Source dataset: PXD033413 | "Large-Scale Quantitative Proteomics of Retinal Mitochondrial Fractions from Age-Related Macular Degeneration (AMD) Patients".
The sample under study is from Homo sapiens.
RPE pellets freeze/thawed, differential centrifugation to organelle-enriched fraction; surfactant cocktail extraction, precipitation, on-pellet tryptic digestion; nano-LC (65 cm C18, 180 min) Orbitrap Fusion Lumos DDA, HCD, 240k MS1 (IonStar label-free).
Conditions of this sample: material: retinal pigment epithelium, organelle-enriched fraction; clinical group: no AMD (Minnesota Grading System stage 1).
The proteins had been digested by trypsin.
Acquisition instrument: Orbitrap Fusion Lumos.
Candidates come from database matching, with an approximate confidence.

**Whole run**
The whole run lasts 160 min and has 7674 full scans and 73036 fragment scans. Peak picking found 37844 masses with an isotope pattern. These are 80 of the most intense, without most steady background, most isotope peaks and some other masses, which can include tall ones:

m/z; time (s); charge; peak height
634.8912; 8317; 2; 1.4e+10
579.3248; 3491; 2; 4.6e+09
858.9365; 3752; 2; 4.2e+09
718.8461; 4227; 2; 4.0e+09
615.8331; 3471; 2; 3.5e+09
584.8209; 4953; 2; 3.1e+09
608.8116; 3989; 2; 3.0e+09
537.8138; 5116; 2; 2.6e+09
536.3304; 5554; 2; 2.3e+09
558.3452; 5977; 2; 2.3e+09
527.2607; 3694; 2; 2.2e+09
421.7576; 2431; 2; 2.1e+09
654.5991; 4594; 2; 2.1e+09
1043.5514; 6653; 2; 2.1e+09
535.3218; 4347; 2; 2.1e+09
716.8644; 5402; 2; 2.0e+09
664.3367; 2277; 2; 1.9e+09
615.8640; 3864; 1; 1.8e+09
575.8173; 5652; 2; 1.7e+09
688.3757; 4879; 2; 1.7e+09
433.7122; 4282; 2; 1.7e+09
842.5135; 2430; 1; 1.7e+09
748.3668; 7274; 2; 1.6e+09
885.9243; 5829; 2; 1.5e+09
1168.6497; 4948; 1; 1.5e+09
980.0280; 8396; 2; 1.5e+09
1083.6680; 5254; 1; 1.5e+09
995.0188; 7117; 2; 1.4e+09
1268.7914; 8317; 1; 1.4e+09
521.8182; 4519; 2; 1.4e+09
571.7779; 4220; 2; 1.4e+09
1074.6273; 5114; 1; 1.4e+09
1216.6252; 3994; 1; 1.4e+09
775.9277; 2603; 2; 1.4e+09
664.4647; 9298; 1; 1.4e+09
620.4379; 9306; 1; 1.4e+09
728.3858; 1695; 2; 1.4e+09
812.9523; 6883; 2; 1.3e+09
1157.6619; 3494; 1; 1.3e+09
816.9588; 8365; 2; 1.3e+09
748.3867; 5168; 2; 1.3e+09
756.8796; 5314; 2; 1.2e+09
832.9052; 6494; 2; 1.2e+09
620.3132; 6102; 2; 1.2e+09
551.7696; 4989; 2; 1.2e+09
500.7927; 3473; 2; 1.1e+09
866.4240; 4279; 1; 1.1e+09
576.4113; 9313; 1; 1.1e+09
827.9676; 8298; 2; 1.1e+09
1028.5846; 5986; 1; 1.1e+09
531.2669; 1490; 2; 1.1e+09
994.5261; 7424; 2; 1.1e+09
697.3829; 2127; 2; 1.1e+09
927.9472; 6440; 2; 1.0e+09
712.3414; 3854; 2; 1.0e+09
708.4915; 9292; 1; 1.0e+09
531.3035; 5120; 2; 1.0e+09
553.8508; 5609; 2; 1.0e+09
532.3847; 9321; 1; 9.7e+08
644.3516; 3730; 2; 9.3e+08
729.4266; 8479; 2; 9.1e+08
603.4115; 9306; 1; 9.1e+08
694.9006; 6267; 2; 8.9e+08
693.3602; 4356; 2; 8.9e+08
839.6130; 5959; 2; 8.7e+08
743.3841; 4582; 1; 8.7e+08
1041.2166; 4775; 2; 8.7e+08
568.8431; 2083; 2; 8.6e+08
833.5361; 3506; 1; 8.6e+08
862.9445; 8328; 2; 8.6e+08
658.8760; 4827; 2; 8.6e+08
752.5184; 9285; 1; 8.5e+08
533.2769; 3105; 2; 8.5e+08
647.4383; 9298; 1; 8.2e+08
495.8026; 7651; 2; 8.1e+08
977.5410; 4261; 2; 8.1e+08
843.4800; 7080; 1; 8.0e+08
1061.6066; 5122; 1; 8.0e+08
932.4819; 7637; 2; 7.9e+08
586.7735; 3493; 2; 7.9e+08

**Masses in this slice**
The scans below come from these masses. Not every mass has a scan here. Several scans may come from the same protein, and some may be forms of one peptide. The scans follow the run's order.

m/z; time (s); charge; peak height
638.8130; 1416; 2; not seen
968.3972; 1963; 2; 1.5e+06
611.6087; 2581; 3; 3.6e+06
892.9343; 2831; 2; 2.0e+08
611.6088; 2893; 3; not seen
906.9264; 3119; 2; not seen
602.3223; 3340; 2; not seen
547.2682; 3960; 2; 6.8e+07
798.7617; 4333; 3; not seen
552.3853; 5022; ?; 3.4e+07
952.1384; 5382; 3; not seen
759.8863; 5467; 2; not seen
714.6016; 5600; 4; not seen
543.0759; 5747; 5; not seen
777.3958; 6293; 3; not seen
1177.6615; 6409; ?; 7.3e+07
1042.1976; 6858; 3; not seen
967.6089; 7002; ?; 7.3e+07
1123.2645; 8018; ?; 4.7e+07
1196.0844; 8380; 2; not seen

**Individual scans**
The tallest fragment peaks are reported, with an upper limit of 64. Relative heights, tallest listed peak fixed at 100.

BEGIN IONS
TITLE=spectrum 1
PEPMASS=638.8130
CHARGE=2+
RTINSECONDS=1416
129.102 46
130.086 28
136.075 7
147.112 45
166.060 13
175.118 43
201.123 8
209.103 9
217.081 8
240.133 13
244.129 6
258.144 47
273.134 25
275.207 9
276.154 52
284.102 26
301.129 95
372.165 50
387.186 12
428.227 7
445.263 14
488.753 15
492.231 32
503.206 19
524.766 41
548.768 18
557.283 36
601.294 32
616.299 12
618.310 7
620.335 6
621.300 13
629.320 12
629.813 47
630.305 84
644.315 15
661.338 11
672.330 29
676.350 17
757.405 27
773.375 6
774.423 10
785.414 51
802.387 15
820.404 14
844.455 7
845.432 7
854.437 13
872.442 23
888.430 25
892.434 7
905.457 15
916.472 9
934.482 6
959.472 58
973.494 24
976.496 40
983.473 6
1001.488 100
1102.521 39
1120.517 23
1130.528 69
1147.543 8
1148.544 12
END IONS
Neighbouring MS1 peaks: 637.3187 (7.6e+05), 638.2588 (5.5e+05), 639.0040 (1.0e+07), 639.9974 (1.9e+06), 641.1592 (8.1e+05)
Ion assignments: 175.118 (y1 +R), 445.263 (y3 +NR), 661.338 (y5 +SE), 774.423 (y6 +I), 905.457 (y7 +M), 976.496 (y8 +A), 488.753 (y8++), 557.283 (y9++ +H), 301.129 (b2 +YH), 372.165 (b3 +A), 503.206 (b4 +M), 616.299 (b5 +I), 1102.521 (b9), 644.315 (y5-NH3), 757.405 (y6-NH3), 888.430 (y7-NH3), 959.472 (y8-NH3), 548.768 (y9-NH3++), 273.134 (a2), 629.813 (precursor-H2O++), 630.305 (precursor-NH3++), 201.123 (int. IS), 209.103 (int. HA), 217.081 (int. SE), 136.075 (Y immonium)
Proposed peptide: YHAMISENRR
Chance of being right: 0.99
From: Coiled-coil domain-containing protein 127 (CCDC127, Q96BQ5)
Probable co-eluting peptide: IDRTDAISEEK (2+, m/z 638.82): 147.112 (y1), 276.154 (y2), 492.231 (y4), 601.294 (b5), 672.330 (b6), 676.350 (y6), 785.414 (b7), 872.442 (b8), 1001.488 (b9), 1130.528 (b10)

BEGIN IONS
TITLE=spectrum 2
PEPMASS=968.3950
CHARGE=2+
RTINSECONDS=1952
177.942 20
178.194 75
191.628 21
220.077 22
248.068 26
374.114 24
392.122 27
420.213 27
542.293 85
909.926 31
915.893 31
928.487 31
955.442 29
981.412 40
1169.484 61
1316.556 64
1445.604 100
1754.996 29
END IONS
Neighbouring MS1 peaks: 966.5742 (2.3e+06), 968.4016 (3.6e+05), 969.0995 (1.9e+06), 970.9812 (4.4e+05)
Ion assignments: 420.213 (y4), 981.412 (y10), 1169.484 (y12 +ST), 1316.556 (y13 +F), 1445.604 (y14 +E), 248.068 (b2 +SC[+57.0215]), 392.122 (b4 +SG), 915.893 (y18-H2O++), 374.114 (b4-H2O), 220.077 (a2)
Proposed peptide: SC[+57.0215]SGVEFSTSGSS[+27.9949]NTDTGK
Chance of being right: 0.10
Runners-up: SC[+57.0215]SGVEFSTSGS[+27.9949]SNTDTGK, 0.10; SC[+57.0215]SGVEFSTS[+27.9949]GSSNTDTGK, 0.10
From: Non-selective voltage-gated ion channel VDAC2 (VDAC2, P45880), if the peptide is right

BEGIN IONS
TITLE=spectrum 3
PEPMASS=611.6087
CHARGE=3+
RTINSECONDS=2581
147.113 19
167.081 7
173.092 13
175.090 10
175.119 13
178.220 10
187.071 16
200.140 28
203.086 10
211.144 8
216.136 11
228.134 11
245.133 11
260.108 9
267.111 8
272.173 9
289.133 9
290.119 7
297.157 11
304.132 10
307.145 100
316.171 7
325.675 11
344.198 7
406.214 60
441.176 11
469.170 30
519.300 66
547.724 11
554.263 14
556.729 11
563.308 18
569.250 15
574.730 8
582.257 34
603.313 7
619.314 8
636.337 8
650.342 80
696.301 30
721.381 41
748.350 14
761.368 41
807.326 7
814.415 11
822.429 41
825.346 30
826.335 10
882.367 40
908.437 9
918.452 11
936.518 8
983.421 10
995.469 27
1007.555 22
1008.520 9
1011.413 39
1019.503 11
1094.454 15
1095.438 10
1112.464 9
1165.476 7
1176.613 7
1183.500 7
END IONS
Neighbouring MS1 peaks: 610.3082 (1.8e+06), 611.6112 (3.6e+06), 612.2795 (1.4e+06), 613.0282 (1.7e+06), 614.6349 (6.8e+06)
Ion assignments: 147.113 (y1 +K), 307.145 (y2 +C[+57.0215]), 406.214 (y3 +V), 519.300 (y4 +L), 650.342 (y5 +M), 325.675 (y5++), 721.381 (y6 +A), 822.429 (y7 +T), 469.170 (b4), 582.257 (b5 +I), 696.301 (b6 +N), 825.346 (b7 +E), 882.367 (b8 +G), 1011.413 (b9 +E), 1112.464 (b10 +T), 556.729 (b10++), 1183.500 (b11 +A), 289.133 (y2-H2O), 290.119 (y2-NH3), 807.326 (b7-H2O), 1094.454 (b10-H2O), 1095.438 (b10-NH3), 547.724 (b10-H2O++), 1165.476 (b11-H2O), 441.176 (a4), 554.263 (a5), 983.421 (a9), 173.092 (int. TA), 175.090 (int. AM-CO), 187.071 (int. EG), 200.140 (int. IN-CO), 203.086 (int. AM), 228.134 (int. IN), 245.133 (int. ML), 260.108 (int. VC[+57.0215]), 267.111 (int. EH), 304.132 (int. TAM), 316.171 (int. AML)
Proposed peptide: S[+27.9949]SEHINEGETAMLVC[+57.0215]K
Chance of being right: 0.40
Runners-up: SS[+27.9949]EHINEGETAMLVC[+57.0215]K, 0.40; [+27.9949]-SSEHINEGETAMLVC[+57.0215]K, 0.10
From: Basigin (BSG, P35613)

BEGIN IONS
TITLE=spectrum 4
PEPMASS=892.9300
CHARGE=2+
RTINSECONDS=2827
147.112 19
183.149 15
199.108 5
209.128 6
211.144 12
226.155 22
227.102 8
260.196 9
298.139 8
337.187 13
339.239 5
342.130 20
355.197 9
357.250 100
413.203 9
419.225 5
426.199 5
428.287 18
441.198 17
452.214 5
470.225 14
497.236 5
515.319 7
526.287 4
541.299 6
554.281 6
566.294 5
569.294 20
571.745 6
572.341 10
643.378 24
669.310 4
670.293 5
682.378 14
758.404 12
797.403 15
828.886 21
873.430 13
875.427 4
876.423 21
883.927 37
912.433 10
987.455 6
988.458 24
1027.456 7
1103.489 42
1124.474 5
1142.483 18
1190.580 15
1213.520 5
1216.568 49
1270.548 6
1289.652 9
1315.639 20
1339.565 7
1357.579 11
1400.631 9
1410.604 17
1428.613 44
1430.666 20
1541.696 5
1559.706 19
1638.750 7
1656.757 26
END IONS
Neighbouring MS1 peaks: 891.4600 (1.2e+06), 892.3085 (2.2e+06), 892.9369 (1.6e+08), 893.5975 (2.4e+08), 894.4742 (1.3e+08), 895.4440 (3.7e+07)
Ion assignments: 147.112 (y1 +K), 260.196 (y2 +L), 357.250 (y3 +P), 428.287 (y4 +A), 515.319 (y5 +S), 572.341 (y6 +G), 643.378 (y7 +A), 758.404 (y8 +D), 873.430 (y9 +D), 988.458 (y10 +D), 1103.489 (y11 +D), 1216.568 (y12 +L), 1315.639 (y13 +V), 1430.666 (y14 +D), 1559.706 (y15 +E), 1656.757 (y16 +P), 828.886 (y16++), 226.155 (b2 +KP), 355.197 (b3 +E), 470.225 (b4 +D), 569.294 (b5 +V), 682.378 (b6 +L), 797.403 (b7 +D), 912.433 (b8 +D), 1027.456 (b9 +D), 1142.483 (b10 +D), 571.745 (b10++), 1213.520 (b11 +A), 1270.548 (b12 +G), 1357.579 (b13 +S), 1428.613 (b14 +A), 1638.750 (b16 +PL), 339.239 (y3-H2O), 1541.696 (y15-H2O), 209.128 (b2-NH3), 337.187 (b3-H2O), 452.214 (b4-H2O), 1124.474 (b10-H2O), 1339.565 (b13-H2O), 670.293 (b13-H2O++), 1410.604 (b14-H2O), 541.299 (a5), 883.927 (precursor-H2O++), 183.149 (int. PL-CO), 199.108 (int. PE-CO), 211.144 (int. PL), 227.102 (int. PE), 342.130 (int. PED), 441.198 (int. PEDV), 554.281 (int. PEDVL), 669.310 (int. PEDVLD)
Proposed peptide: KPEDVLDDDDAGSAPLK
Chance of being right: 0.99
From: Basigin (BSG, P35613)

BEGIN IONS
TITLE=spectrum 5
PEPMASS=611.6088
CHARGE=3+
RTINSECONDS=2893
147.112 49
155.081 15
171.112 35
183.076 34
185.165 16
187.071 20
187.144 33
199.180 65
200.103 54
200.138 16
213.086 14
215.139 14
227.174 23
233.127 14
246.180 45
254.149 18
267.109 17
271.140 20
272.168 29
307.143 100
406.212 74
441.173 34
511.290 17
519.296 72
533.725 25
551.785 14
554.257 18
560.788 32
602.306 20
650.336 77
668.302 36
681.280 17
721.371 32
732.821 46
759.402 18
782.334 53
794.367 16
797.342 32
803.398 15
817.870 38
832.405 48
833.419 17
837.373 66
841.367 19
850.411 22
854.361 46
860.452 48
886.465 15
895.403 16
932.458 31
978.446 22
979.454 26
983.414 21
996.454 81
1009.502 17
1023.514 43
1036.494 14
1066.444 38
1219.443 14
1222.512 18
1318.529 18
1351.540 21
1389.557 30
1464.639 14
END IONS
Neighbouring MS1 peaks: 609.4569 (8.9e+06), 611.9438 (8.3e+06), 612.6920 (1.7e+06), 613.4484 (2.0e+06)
Ion assignments: 147.112 (y1 +K), 307.143 (y2 +C[+57.0215]), 406.212 (y3 +V), 519.296 (y4 +L), 650.336 (y5 +M), 721.371 (y6 +A), 850.411 (y7 +T[+27.9949]), 979.454 (y8 +E), 1036.494 (y9 +G), 441.173 (b4), 554.257 (b5 +I), 668.302 (b6 +N), 797.342 (b7 +E), 854.361 (b8 +G), 983.414 (b9 +E), 832.405 (y7-H2O)
Proposed peptide: SSEHINEGET[+27.9949]AMLVC[+57.0215]K
Chance of being right: 0.90
From: Basigin (BSG, P35613)

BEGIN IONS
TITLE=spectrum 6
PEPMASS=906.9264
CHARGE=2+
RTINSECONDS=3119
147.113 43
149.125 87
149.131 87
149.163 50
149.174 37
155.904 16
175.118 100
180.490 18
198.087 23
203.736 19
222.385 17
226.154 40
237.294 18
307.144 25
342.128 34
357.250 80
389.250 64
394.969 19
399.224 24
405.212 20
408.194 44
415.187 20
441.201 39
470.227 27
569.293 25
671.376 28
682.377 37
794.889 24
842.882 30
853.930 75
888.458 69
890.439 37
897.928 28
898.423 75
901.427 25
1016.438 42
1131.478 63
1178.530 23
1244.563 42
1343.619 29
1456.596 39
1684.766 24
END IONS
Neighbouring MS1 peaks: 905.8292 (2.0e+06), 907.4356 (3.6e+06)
Relative to scan 4, this peptide measures about 27.99 Da heavier. The peaks in common include scan 4's b2, b4, b5, b6, y1 and y3. Shifted by that mass: that scan's b14 to 1456.596, y7 to 671.376, y9 to 901.427, y10 to 1016.438, y11 to 1131.478.
Ion assignments: 147.113 (y1 +K), 357.250 (y3 +PL), 671.376 (y7), 901.427 (y9 +DD), 1016.438 (y10 +D), 1131.478 (y11 +D), 1244.563 (y12 +L), 1343.619 (y13 +V), 1684.766 (y16 +PED), 842.882 (y16++), 226.154 (b2 +KP), 470.227 (b4 +ED), 569.293 (b5 +V), 682.377 (b6 +L), 1456.596 (b14), 897.928 (precursor-H2O++), 898.423 (precursor-NH3++), 342.128 (int. PED), 441.201 (int. PEDV)
Proposed peptide: KPEDVLDDDDAGS[+27.9949]APLK
Chance of being right: 0.85
From: Basigin (BSG, P35613)

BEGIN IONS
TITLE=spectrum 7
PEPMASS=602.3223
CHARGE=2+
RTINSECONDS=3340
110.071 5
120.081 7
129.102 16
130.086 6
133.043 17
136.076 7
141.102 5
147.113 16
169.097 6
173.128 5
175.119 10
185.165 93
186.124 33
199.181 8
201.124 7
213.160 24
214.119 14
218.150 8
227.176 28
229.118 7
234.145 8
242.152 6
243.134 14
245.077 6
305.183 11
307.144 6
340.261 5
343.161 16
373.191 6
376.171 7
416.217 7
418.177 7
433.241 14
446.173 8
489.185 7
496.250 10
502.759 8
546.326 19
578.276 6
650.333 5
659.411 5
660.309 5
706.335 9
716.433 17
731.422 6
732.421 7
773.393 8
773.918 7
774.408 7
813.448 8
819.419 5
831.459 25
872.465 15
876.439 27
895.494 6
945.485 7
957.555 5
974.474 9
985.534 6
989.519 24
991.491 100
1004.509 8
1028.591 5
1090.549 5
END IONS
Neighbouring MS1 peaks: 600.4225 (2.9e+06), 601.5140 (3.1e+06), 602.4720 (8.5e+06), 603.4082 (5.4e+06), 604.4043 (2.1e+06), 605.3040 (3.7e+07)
Ion assignments: 147.113 (y1 +K), 234.145 (y2 +S), 305.183 (y3 +A), 433.241 (y4 +Q), 546.326 (y5 +L), 659.411 (y6 +L), 716.433 (y7 +G), 831.459 (y8 +S[+27.9949]), 991.491 (y9 +C[+57.0215]), 496.250 (y9++), 1090.549 (y10 +V), 213.160 (b2 +LV), 373.191 (b3 +C[+57.0215]), 129.102 (y1-H2O), 130.086 (y1-NH3), 416.217 (y4-NH3), 813.448 (y8-H2O), 185.165 (a2), 199.181 (int. LL-CO), 227.176 (int. LL), 242.152 (int. LQ), 446.173 (int. C[+57.0215]S[+27.9949]GL), 133.043 (C(cam) immonium)
Proposed peptide: LVC[+57.0215]S[+27.9949]GLLQASK
Chance of being right: 0.90
From: Prenylcysteine oxidase 1 (PCYOX1, Q9UHG3)

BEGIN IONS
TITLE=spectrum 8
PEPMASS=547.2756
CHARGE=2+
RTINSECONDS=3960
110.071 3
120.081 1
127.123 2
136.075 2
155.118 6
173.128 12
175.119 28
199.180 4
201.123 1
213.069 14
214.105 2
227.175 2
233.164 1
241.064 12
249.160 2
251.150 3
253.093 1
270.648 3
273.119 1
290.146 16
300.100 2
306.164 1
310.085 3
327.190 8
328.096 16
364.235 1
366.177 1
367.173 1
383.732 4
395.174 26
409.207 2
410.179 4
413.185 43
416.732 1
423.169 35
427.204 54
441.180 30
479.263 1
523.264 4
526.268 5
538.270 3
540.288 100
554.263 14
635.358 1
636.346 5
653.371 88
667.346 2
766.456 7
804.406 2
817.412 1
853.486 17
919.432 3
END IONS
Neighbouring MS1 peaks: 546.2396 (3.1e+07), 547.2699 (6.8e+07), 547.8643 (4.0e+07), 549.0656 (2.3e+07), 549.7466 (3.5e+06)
Ion assignments: 175.119 (y1 +R), 290.146 (y2 +D), 427.204 (y3 +H), 540.288 (y4 +L), 270.648 (y4++), 653.371 (y5 +I), 327.190 (y5++), 766.456 (y6 +I), 383.732 (y6++), 853.486 (y7 +S), 241.064 (b2 +C[+39.9949]P), 328.096 (b3 +S), 441.180 (b4 +I), 554.263 (b5 +I), 667.346 (b6 +L), 804.406 (b7 +H), 919.432 (b8 +D), 273.119 (y2-NH3), 410.179 (y3-NH3), 523.264 (y4-NH3), 635.358 (y5-H2O), 636.346 (y5-NH3), 310.085 (b3-H2O), 423.169 (b4-H2O), 213.069 (a2), 300.100 (a3), 413.185 (a4), 526.268 (a5), 538.270 (precursor-H2O++), 173.128 (int. SI-CO), 199.180 (int. II-CO), 201.123 (int. SI), 227.175 (int. II), 251.150 (int. LH), 253.093 (int. HD), 364.235 (int. ILH), 366.177 (int. LHD), 479.263 (int. ILHD), 110.071 (H immonium)
Proposed peptide: C[+39.9949]PSIILHDR
Chance of being right: 0.75
From: Prenylcysteine oxidase 1 (PCYOX1, Q9UHG3), if the peptide is right

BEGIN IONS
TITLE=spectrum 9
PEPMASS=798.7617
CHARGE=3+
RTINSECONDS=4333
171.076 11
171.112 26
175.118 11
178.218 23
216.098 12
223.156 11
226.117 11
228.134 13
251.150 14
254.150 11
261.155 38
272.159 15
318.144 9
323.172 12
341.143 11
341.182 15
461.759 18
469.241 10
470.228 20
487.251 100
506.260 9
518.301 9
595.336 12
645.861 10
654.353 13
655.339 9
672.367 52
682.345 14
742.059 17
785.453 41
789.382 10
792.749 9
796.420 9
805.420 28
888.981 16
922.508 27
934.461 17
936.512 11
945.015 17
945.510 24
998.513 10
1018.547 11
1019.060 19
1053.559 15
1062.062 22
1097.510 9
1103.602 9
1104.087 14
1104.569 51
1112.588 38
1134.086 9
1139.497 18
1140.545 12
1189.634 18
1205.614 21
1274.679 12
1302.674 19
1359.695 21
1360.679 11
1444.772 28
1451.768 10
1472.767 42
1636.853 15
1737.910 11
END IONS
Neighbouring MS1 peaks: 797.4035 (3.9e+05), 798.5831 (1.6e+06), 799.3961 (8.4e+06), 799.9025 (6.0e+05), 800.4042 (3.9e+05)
Ion assignments: 261.155 (y2 +NK), 487.251 (y4 +PE), 672.367 (y6 +GK), 785.453 (y7 +I), 922.508 (y8 +H), 461.759 (y8++), 518.301 (y9++ +L), 595.336 (y11++ +PG), 645.861 (y12++ +T), 945.015 (y17++), 1018.547 (y18++ +F), 1062.062 (y19++ +S), 1112.588 (y20++ +T), 742.059 (y20+++), 171.112 (b2 +GI), 272.159 (b3 +T), 506.260 (b5 +SF), 1104.569 (b10), 1205.614 (b11 +T), 1302.674 (b12 +P), 1359.695 (b13 +G), 1472.767 (b14 +L), 805.420 (b15++ +H), 469.241 (y4-H2O), 470.228 (y4-NH3), 654.353 (y6-H2O), 655.339 (y6-NH3), 1053.559 (y19-NH3++), 254.150 (b3-H2O), 341.182 (b4-H2O), 796.420 (b15-H2O++), 945.510 (b18-H2O++), 1274.679 (a12), 1444.772 (a14), 223.156 (int. LH-CO), 251.150 (int. LH), 341.143 (int. PEN)
Proposed peptide: GITSFLVDRDTPGLHIGKPENK
Chance of being right: 0.98
From: Short/branched chain specific acyl-CoA dehydrogenase, mitochondrial (ACADSB, P45954)

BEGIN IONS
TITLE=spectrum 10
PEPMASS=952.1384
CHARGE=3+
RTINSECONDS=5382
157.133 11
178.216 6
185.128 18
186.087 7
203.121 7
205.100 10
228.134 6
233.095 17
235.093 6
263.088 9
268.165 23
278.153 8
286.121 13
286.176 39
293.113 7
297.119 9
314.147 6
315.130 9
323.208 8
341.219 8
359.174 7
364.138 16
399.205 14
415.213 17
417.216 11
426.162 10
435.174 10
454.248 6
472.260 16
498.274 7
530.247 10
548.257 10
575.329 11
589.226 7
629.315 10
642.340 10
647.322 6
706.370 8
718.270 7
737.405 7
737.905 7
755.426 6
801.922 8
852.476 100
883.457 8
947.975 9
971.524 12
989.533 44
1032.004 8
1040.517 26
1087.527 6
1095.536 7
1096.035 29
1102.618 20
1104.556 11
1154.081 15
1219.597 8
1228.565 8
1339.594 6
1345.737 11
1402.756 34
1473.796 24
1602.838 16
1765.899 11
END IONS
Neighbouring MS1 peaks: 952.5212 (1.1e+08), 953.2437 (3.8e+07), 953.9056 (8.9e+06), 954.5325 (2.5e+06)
Ion assignments: 278.153 (y2 +MK), 415.213 (y3 +H), 642.340 (y5 +NL), 755.426 (y6 +L), 852.476 (y7 +P), 989.533 (y8 +H), 1102.618 (y9 +I), 1345.737 (y12 +GSV), 1402.756 (y13 +G), 1473.796 (y14 +A), 737.405 (y14++), 1602.838 (y15 +E), 801.922 (y15++), 1765.899 (y16 +Y), 883.457 (y16++), 947.975 (y17++ +E), 1040.517 (y19++ +GQ), 1104.556 (y20++ +Q), 1154.081 (y21++ +V), 1219.597 (y22++ +M), 185.128 (b2 +LA), 286.176 (b3 +T), 417.216 (b4 +M), 548.257 (b5 +M), 647.322 (b6 +V), 1032.004 (y19-NH3++), 1095.536 (y20-H2O++), 1096.035 (y20-NH3++), 268.165 (b3-H2O), 399.205 (b4-H2O), 530.247 (b5-H2O), 629.315 (b6-H2O), 157.133 (a2), 186.087 (int. QG), 205.100 (int. TM-CO), 228.134 (int. VQ), 233.095 (int. TM), 235.093 (int. MM-CO), 263.088 (int. MM), 293.113 (int. EY), 297.119 (int. GQE-H2O), 314.147 (int. QGQ), 315.130 (int. GQE), 341.219 (int. LNL), 359.174 (int. MVQ), 364.138 (int. TMM), 435.174 (int. ATMM), 575.329 (int. PLNLH), 706.370 (int. PLNLHM), 737.905 (y14++ 13C)
Proposed peptide: LATMMVQGQEYEAGGSVIHPLNLHMK
Chance of being right: 0.99
From: Prenylcysteine oxidase 1 (PCYOX1, Q9UHG3)

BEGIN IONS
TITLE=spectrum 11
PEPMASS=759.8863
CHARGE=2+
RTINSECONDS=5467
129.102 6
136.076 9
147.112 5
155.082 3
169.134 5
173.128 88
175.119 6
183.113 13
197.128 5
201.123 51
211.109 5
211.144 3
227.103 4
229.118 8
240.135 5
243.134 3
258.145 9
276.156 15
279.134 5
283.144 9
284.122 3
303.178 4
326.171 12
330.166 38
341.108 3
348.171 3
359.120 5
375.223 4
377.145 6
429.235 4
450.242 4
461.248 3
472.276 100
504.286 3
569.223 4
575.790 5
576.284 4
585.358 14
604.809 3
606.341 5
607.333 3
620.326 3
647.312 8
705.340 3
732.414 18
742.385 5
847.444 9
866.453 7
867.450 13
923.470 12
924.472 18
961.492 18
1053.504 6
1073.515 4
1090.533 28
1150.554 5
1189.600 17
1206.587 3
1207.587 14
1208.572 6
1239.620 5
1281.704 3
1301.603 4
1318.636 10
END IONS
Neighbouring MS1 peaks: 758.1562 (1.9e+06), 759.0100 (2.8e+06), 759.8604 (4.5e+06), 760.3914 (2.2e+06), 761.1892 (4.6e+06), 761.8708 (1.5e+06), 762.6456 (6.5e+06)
Ion assignments: 147.112 (y1 +K), 276.156 (y2 +E), 375.223 (y3 +V), 472.276 (y4 +P), 585.358 (y5 +L), 847.444 (y7 +DF), 961.492 (y8 +N), 1090.533 (y9 +E), 1189.600 (y10 +V), 1318.636 (y11 +E), 201.123 (b2 +SI), 330.166 (b3 +E), 429.235 (b4 +V), 129.102 (y1-H2O), 258.145 (y2-H2O), 1073.515 (y9-NH3), 1301.603 (y11-NH3), 183.113 (b2-H2O), 173.128 (a2), 169.134 (int. PV-CO), 197.128 (int. PV), 211.109 (int. EV-H2O), 211.144 (int. LP), 229.118 (int. EV), 243.134 (int. IE), 326.171 (int. PVE), 341.108 (int. END-H2O), 359.120 (int. END), 377.145 (int. NDF)
Proposed peptide: SIEVENDFLPVEK
Chance of being right: 0.99
From: SH3 domain-containing kinase-binding protein 1 (SH3KBP1, Q96B97)
Probable co-eluting peptide: FYGPEGPYGVFAGR (2+, m/z 758.86): 175.119 (y1), 303.178 (y3), 450.242 (y4), 866.453 (y8), 923.470 (y9), 1206.587 (y12)

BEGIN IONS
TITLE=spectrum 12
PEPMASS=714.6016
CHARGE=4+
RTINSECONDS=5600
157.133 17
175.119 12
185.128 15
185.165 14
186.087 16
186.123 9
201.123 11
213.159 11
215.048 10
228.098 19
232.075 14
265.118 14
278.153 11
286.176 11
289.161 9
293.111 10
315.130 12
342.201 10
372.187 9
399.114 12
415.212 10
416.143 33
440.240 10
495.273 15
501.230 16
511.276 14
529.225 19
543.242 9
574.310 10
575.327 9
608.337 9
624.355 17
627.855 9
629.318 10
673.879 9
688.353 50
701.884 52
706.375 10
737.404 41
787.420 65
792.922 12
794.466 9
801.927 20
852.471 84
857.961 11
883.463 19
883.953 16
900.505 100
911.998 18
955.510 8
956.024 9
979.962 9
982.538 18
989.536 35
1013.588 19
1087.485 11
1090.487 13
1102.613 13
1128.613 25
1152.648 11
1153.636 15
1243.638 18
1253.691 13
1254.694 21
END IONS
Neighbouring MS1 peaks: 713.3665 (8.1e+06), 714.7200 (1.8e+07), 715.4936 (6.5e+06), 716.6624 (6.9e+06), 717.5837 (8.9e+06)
Ion assignments: 278.153 (y2 +MK), 415.212 (y3 +H), 852.471 (y7), 989.536 (y8 +H), 495.273 (y8++), 1102.613 (y9 +I), 701.884 (y13++), 737.404 (y14++ +A), 801.927 (y15++ +E), 883.463 (y16++ +Y), 185.128 (b2 +LA), 286.176 (b3 +T), 1090.487 (b10), 511.276 (y4-NH3), 792.922 (y15-H2O++), 629.318 (b6-H2O), 157.133 (a2), 186.087 (int. AGG), 315.130 (int. Q[+0.9840]GQ), 575.327 (int. PLNLH), 706.375 (int. PLNLHM)
Proposed peptide: LATMMVQ[+0.9840]GQEYEAGGSVIHPLNLHMK
Chance of being right: 0.50
Runners-up: LATMMVQGQ[+0.9840]EYEAGGSVIHPLNLHMK, 0.35
From: Prenylcysteine oxidase 1 (PCYOX1, Q9UHG3)

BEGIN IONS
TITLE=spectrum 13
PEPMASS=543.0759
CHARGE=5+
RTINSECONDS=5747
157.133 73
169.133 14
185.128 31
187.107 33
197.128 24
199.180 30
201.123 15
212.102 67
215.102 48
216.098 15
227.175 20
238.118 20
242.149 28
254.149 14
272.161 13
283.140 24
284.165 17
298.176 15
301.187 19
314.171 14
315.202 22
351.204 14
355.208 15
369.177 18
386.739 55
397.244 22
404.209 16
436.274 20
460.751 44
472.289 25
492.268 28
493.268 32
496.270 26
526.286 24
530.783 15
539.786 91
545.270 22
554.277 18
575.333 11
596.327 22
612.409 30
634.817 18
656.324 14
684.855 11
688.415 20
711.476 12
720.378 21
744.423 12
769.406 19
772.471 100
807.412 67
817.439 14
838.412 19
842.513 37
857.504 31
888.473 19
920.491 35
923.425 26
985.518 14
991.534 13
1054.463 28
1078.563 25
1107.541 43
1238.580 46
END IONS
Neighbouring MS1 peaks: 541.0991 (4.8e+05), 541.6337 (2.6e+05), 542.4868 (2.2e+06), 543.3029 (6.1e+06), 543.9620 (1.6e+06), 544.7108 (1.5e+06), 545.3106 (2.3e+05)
Ion assignments: 355.208 (y3 +AHK), 492.268 (y4 +H), 720.378 (y6 +DL), 807.412 (y7 +S), 404.209 (y7++), 920.491 (y8 +L), 460.751 (y8++), 991.534 (y9 +A), 496.270 (y9++), 1078.563 (y10 +S), 539.786 (y10++), 596.327 (y11++ +L), 185.128 (b2 +AL), 1107.541 (b11), 554.277 (b11++), 1238.580 (b12 +M), 530.783 (y10-H2O++), 545.270 (b11-H2O++), 157.133 (a2), 242.149 (int. AVA), 254.149 (int. ALS-H2O), 272.161 (int. ALS), 283.140 (int. PNA)
Proposed peptide: ALTNAVAHVDDMPNALSALSDLHAHK
Chance of being right: 0.90
From: Hemoglobin subunit alpha (HBA1, P69905) (or a close relative)

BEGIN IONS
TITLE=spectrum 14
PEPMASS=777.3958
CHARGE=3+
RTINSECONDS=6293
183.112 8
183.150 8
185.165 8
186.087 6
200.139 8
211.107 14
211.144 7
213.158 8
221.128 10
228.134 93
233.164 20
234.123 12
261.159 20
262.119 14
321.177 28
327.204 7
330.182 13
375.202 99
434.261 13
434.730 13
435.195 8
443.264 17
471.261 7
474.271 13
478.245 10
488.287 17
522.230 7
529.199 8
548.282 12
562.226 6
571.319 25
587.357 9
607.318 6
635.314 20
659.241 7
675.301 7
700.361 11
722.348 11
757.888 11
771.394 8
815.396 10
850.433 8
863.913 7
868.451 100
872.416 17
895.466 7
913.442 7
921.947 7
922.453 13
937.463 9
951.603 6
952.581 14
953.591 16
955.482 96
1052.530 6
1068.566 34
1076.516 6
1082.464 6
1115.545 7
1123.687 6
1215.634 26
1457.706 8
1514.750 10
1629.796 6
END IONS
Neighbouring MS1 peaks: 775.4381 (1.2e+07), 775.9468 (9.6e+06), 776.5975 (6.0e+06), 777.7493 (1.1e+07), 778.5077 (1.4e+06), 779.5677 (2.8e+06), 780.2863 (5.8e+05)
Ion assignments: 321.177 (y3 +SSK), 434.261 (y4 +I), 571.319 (y5 +H), 700.361 (y6 +E), 771.394 (y7 +A), 868.451 (y8 +P), 434.730 (y8++), 955.482 (y9 +S), 478.245 (y9++), 1068.566 (y10 +L), 1215.634 (y11 +F), 1514.750 (y15), 757.888 (y15++), 1629.796 (y16 +N[+0.9840]), 815.396 (y16++), 872.416 (y17++ +N), 921.947 (y18++ +V), 228.134 (b2 +IN), 375.202 (b3 +F), 488.287 (b4 +L), 587.357 (b5 +V), 1115.545 (b11), 850.433 (y8-H2O), 937.463 (y9-H2O), 211.107 (b2-NH3), 471.261 (b4-NH3), 913.442 (b9-NH3), 200.139 (a2), 185.165 (int. LV-CO), 186.087 (int. GQ), 213.158 (int. LV), 233.164 (int. FL-CO), 234.123 (int. NF-CO), 261.159 (int. FL), 262.119 (int. NF), 327.204 (int. LVN), 435.195 (int. PAEH), 474.271 (int. NFLV), 548.282 (int. PAEHI), 635.314 (int. PAEHIS), 922.453 (y18++ 13C)
Proposed peptide: INFLVNN[+0.9840]GGGQFLSPAEHISSK
Chance of being right: 0.98
From: Peroxisomal trans-2-enoyl-CoA reductase (PECR, Q9BY49)

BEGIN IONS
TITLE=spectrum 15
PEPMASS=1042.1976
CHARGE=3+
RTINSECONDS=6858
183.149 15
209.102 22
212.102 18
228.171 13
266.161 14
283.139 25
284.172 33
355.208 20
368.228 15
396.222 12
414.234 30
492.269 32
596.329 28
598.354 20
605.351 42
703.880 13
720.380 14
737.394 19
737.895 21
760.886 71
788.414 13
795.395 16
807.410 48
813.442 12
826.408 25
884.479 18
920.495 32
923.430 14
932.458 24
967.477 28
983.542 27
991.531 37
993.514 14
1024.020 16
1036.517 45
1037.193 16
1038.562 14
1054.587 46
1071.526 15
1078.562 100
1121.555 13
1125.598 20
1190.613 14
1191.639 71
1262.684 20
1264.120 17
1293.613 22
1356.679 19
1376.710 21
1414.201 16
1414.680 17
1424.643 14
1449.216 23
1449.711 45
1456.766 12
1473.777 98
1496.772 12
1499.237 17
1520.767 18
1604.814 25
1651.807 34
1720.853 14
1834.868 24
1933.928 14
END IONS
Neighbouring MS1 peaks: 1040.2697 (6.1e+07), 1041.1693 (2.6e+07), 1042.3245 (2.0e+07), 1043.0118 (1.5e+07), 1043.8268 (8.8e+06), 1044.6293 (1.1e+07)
Compared with scan 13, the neutral mass is about 413.23 Da heavier. Recurring here: that scan's y3, y4, y6, y7, y8, y9 and y10. Moved by the same mass, divided by the ion's charge: scan 13's b2 to 598.354 (b6 here), b11 to 1520.767 (b15 here), b11++ to 760.886 (b15++ here), b12 to 1651.807 (b16 here).
Ion assignments: 284.172 (y2 +HK), 355.208 (y3 +A), 492.269 (y4 +H), 605.351 (y5 +L), 720.380 (y6 +D), 807.410 (y7 +S), 920.495 (y8 +L), 991.531 (y9 +A), 1078.562 (y10 +S), 1262.684 (y12 +AL), 1376.710 (y13 +N), 1473.777 (y14 +P), 737.394 (y14++), 1604.814 (y15 +M), 1834.868 (y17 +DD), 1071.526 (y20++ +AHV), 1264.120 (y24++), 1449.216 (y28++), 228.171 (b2 +KV), 414.234 (b4 +AD), 598.354 (b6 +AL), 813.442 (b8 +TN), 884.479 (b9 +A), 983.542 (b10 +V), 1054.587 (b11 +A), 1191.639 (b12 +H), 596.329 (b12++), 1520.767 (b15 +VDD), 760.886 (b15++), 1651.807 (b16 +M), 826.408 (b16++), 1933.928 (b19 +PNA), 967.477 (b19++), 1024.020 (b20++ +L), 266.161 (y2-H2O), 1456.766 (y14-NH3), 396.222 (b4-H2O), 923.430 (b18-NH3++), 1036.517 (precursor-NH3+++), 209.102 (int. AH), 212.102 (int. PN), 283.139 (int. PNA), 737.895 (y14++ 13C), 1449.711 (y28++ 13C)
Proposed peptide: KVADALTNAVAHVDDMPNALSALSDLHAHK
Chance of being right: 0.99
From: Hemoglobin subunit alpha (HBA1, P69905) (or a close relative)

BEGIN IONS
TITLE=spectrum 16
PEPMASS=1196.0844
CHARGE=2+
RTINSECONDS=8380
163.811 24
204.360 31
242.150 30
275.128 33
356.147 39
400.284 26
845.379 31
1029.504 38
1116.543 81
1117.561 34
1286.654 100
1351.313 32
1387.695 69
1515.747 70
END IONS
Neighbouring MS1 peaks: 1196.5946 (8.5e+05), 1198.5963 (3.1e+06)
Ion assignments: 845.379 (y8), 1029.504 (y10 +AI), 1116.543 (y11 +S), 1286.654 (y13 +GI), 1387.695 (y14 +T), 1515.747 (y15 +Q), 242.150 (int. IQ)
Proposed peptide: IYPEEMIQTGISAID[-18.0106]GMNSIAR
Chance of being right: 0.30
Runners-up: IYPEEMIQTGISAIDGMNS[-18.0106]IAR, 0.05
From: V-type proton ATPase subunit B, brain isoform (ATP6V1B2, P21281), if the peptide is right

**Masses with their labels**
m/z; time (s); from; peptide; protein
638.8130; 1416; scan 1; YHAMISENRR; CCDC127
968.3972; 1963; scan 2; SC[+57.0215]SGVEFSTSGSS[+27.9949]NTDTGK (only a guess); VDAC2, if the peptide is right
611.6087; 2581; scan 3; S[+27.9949]SEHINEGETAMLVC[+57.0215]K (site uncertain); BSG
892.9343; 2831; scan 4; KPEDVLDDDDAGSAPLK; BSG
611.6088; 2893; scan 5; SSEHINEGET[+27.9949]AMLVC[+57.0215]K; BSG
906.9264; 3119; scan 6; KPEDVLDDDDAGS[+27.9949]APLK; BSG
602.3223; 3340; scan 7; LVC[+57.0215]S[+27.9949]GLLQASK; PCYOX1
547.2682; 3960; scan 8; C[+39.9949]PSIILHDR (uncertain); PCYOX1, if the peptide is right
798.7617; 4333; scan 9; GITSFLVDRDTPGLHIGKPENK; ACADSB
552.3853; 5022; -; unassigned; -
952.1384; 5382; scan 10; LATMMVQGQEYEAGGSVIHPLNLHMK; PCYOX1
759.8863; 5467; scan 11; SIEVENDFLPVEK; SH3KBP1
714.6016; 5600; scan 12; LATMMVQ[+0.9840]GQEYEAGGSVIHPLNLHMK (site uncertain); PCYOX1
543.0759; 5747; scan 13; ALTNAVAHVDDMPNALSALSDLHAHK; HBA1 (or a close relative)
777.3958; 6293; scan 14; INFLVNN[+0.9840]GGGQFLSPAEHISSK; PECR
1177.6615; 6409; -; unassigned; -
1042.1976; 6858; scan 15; KVADALTNAVAHVDDMPNALSALSDLHAHK; HBA1 (or a close relative)
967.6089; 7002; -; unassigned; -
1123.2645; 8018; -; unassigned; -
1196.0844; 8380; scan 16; IYPEEMIQTGISAID[-18.0106]GMNSIAR (only a guess); ATP6V1B2, if the peptide is right

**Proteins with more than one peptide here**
- Scans 3, 4, 5 and 6: 2 peptides of Basigin (BSG, P35613). These scans cover residues 228-243 and 350-366 of its 385 residues.
- Scans 7, 10 and 12: 2 peptides of Prenylcysteine oxidase 1 (PCYOX1, Q9UHG3). These scans cover residues 75-100 and 256-266 of its 505 residues. Scan 8 may belong here too.
- Scans 13 and 15: 2 peptides of Hemoglobin subunit alpha (HBA1, P69905). These scans cover residues 62-91 of its 142 residues.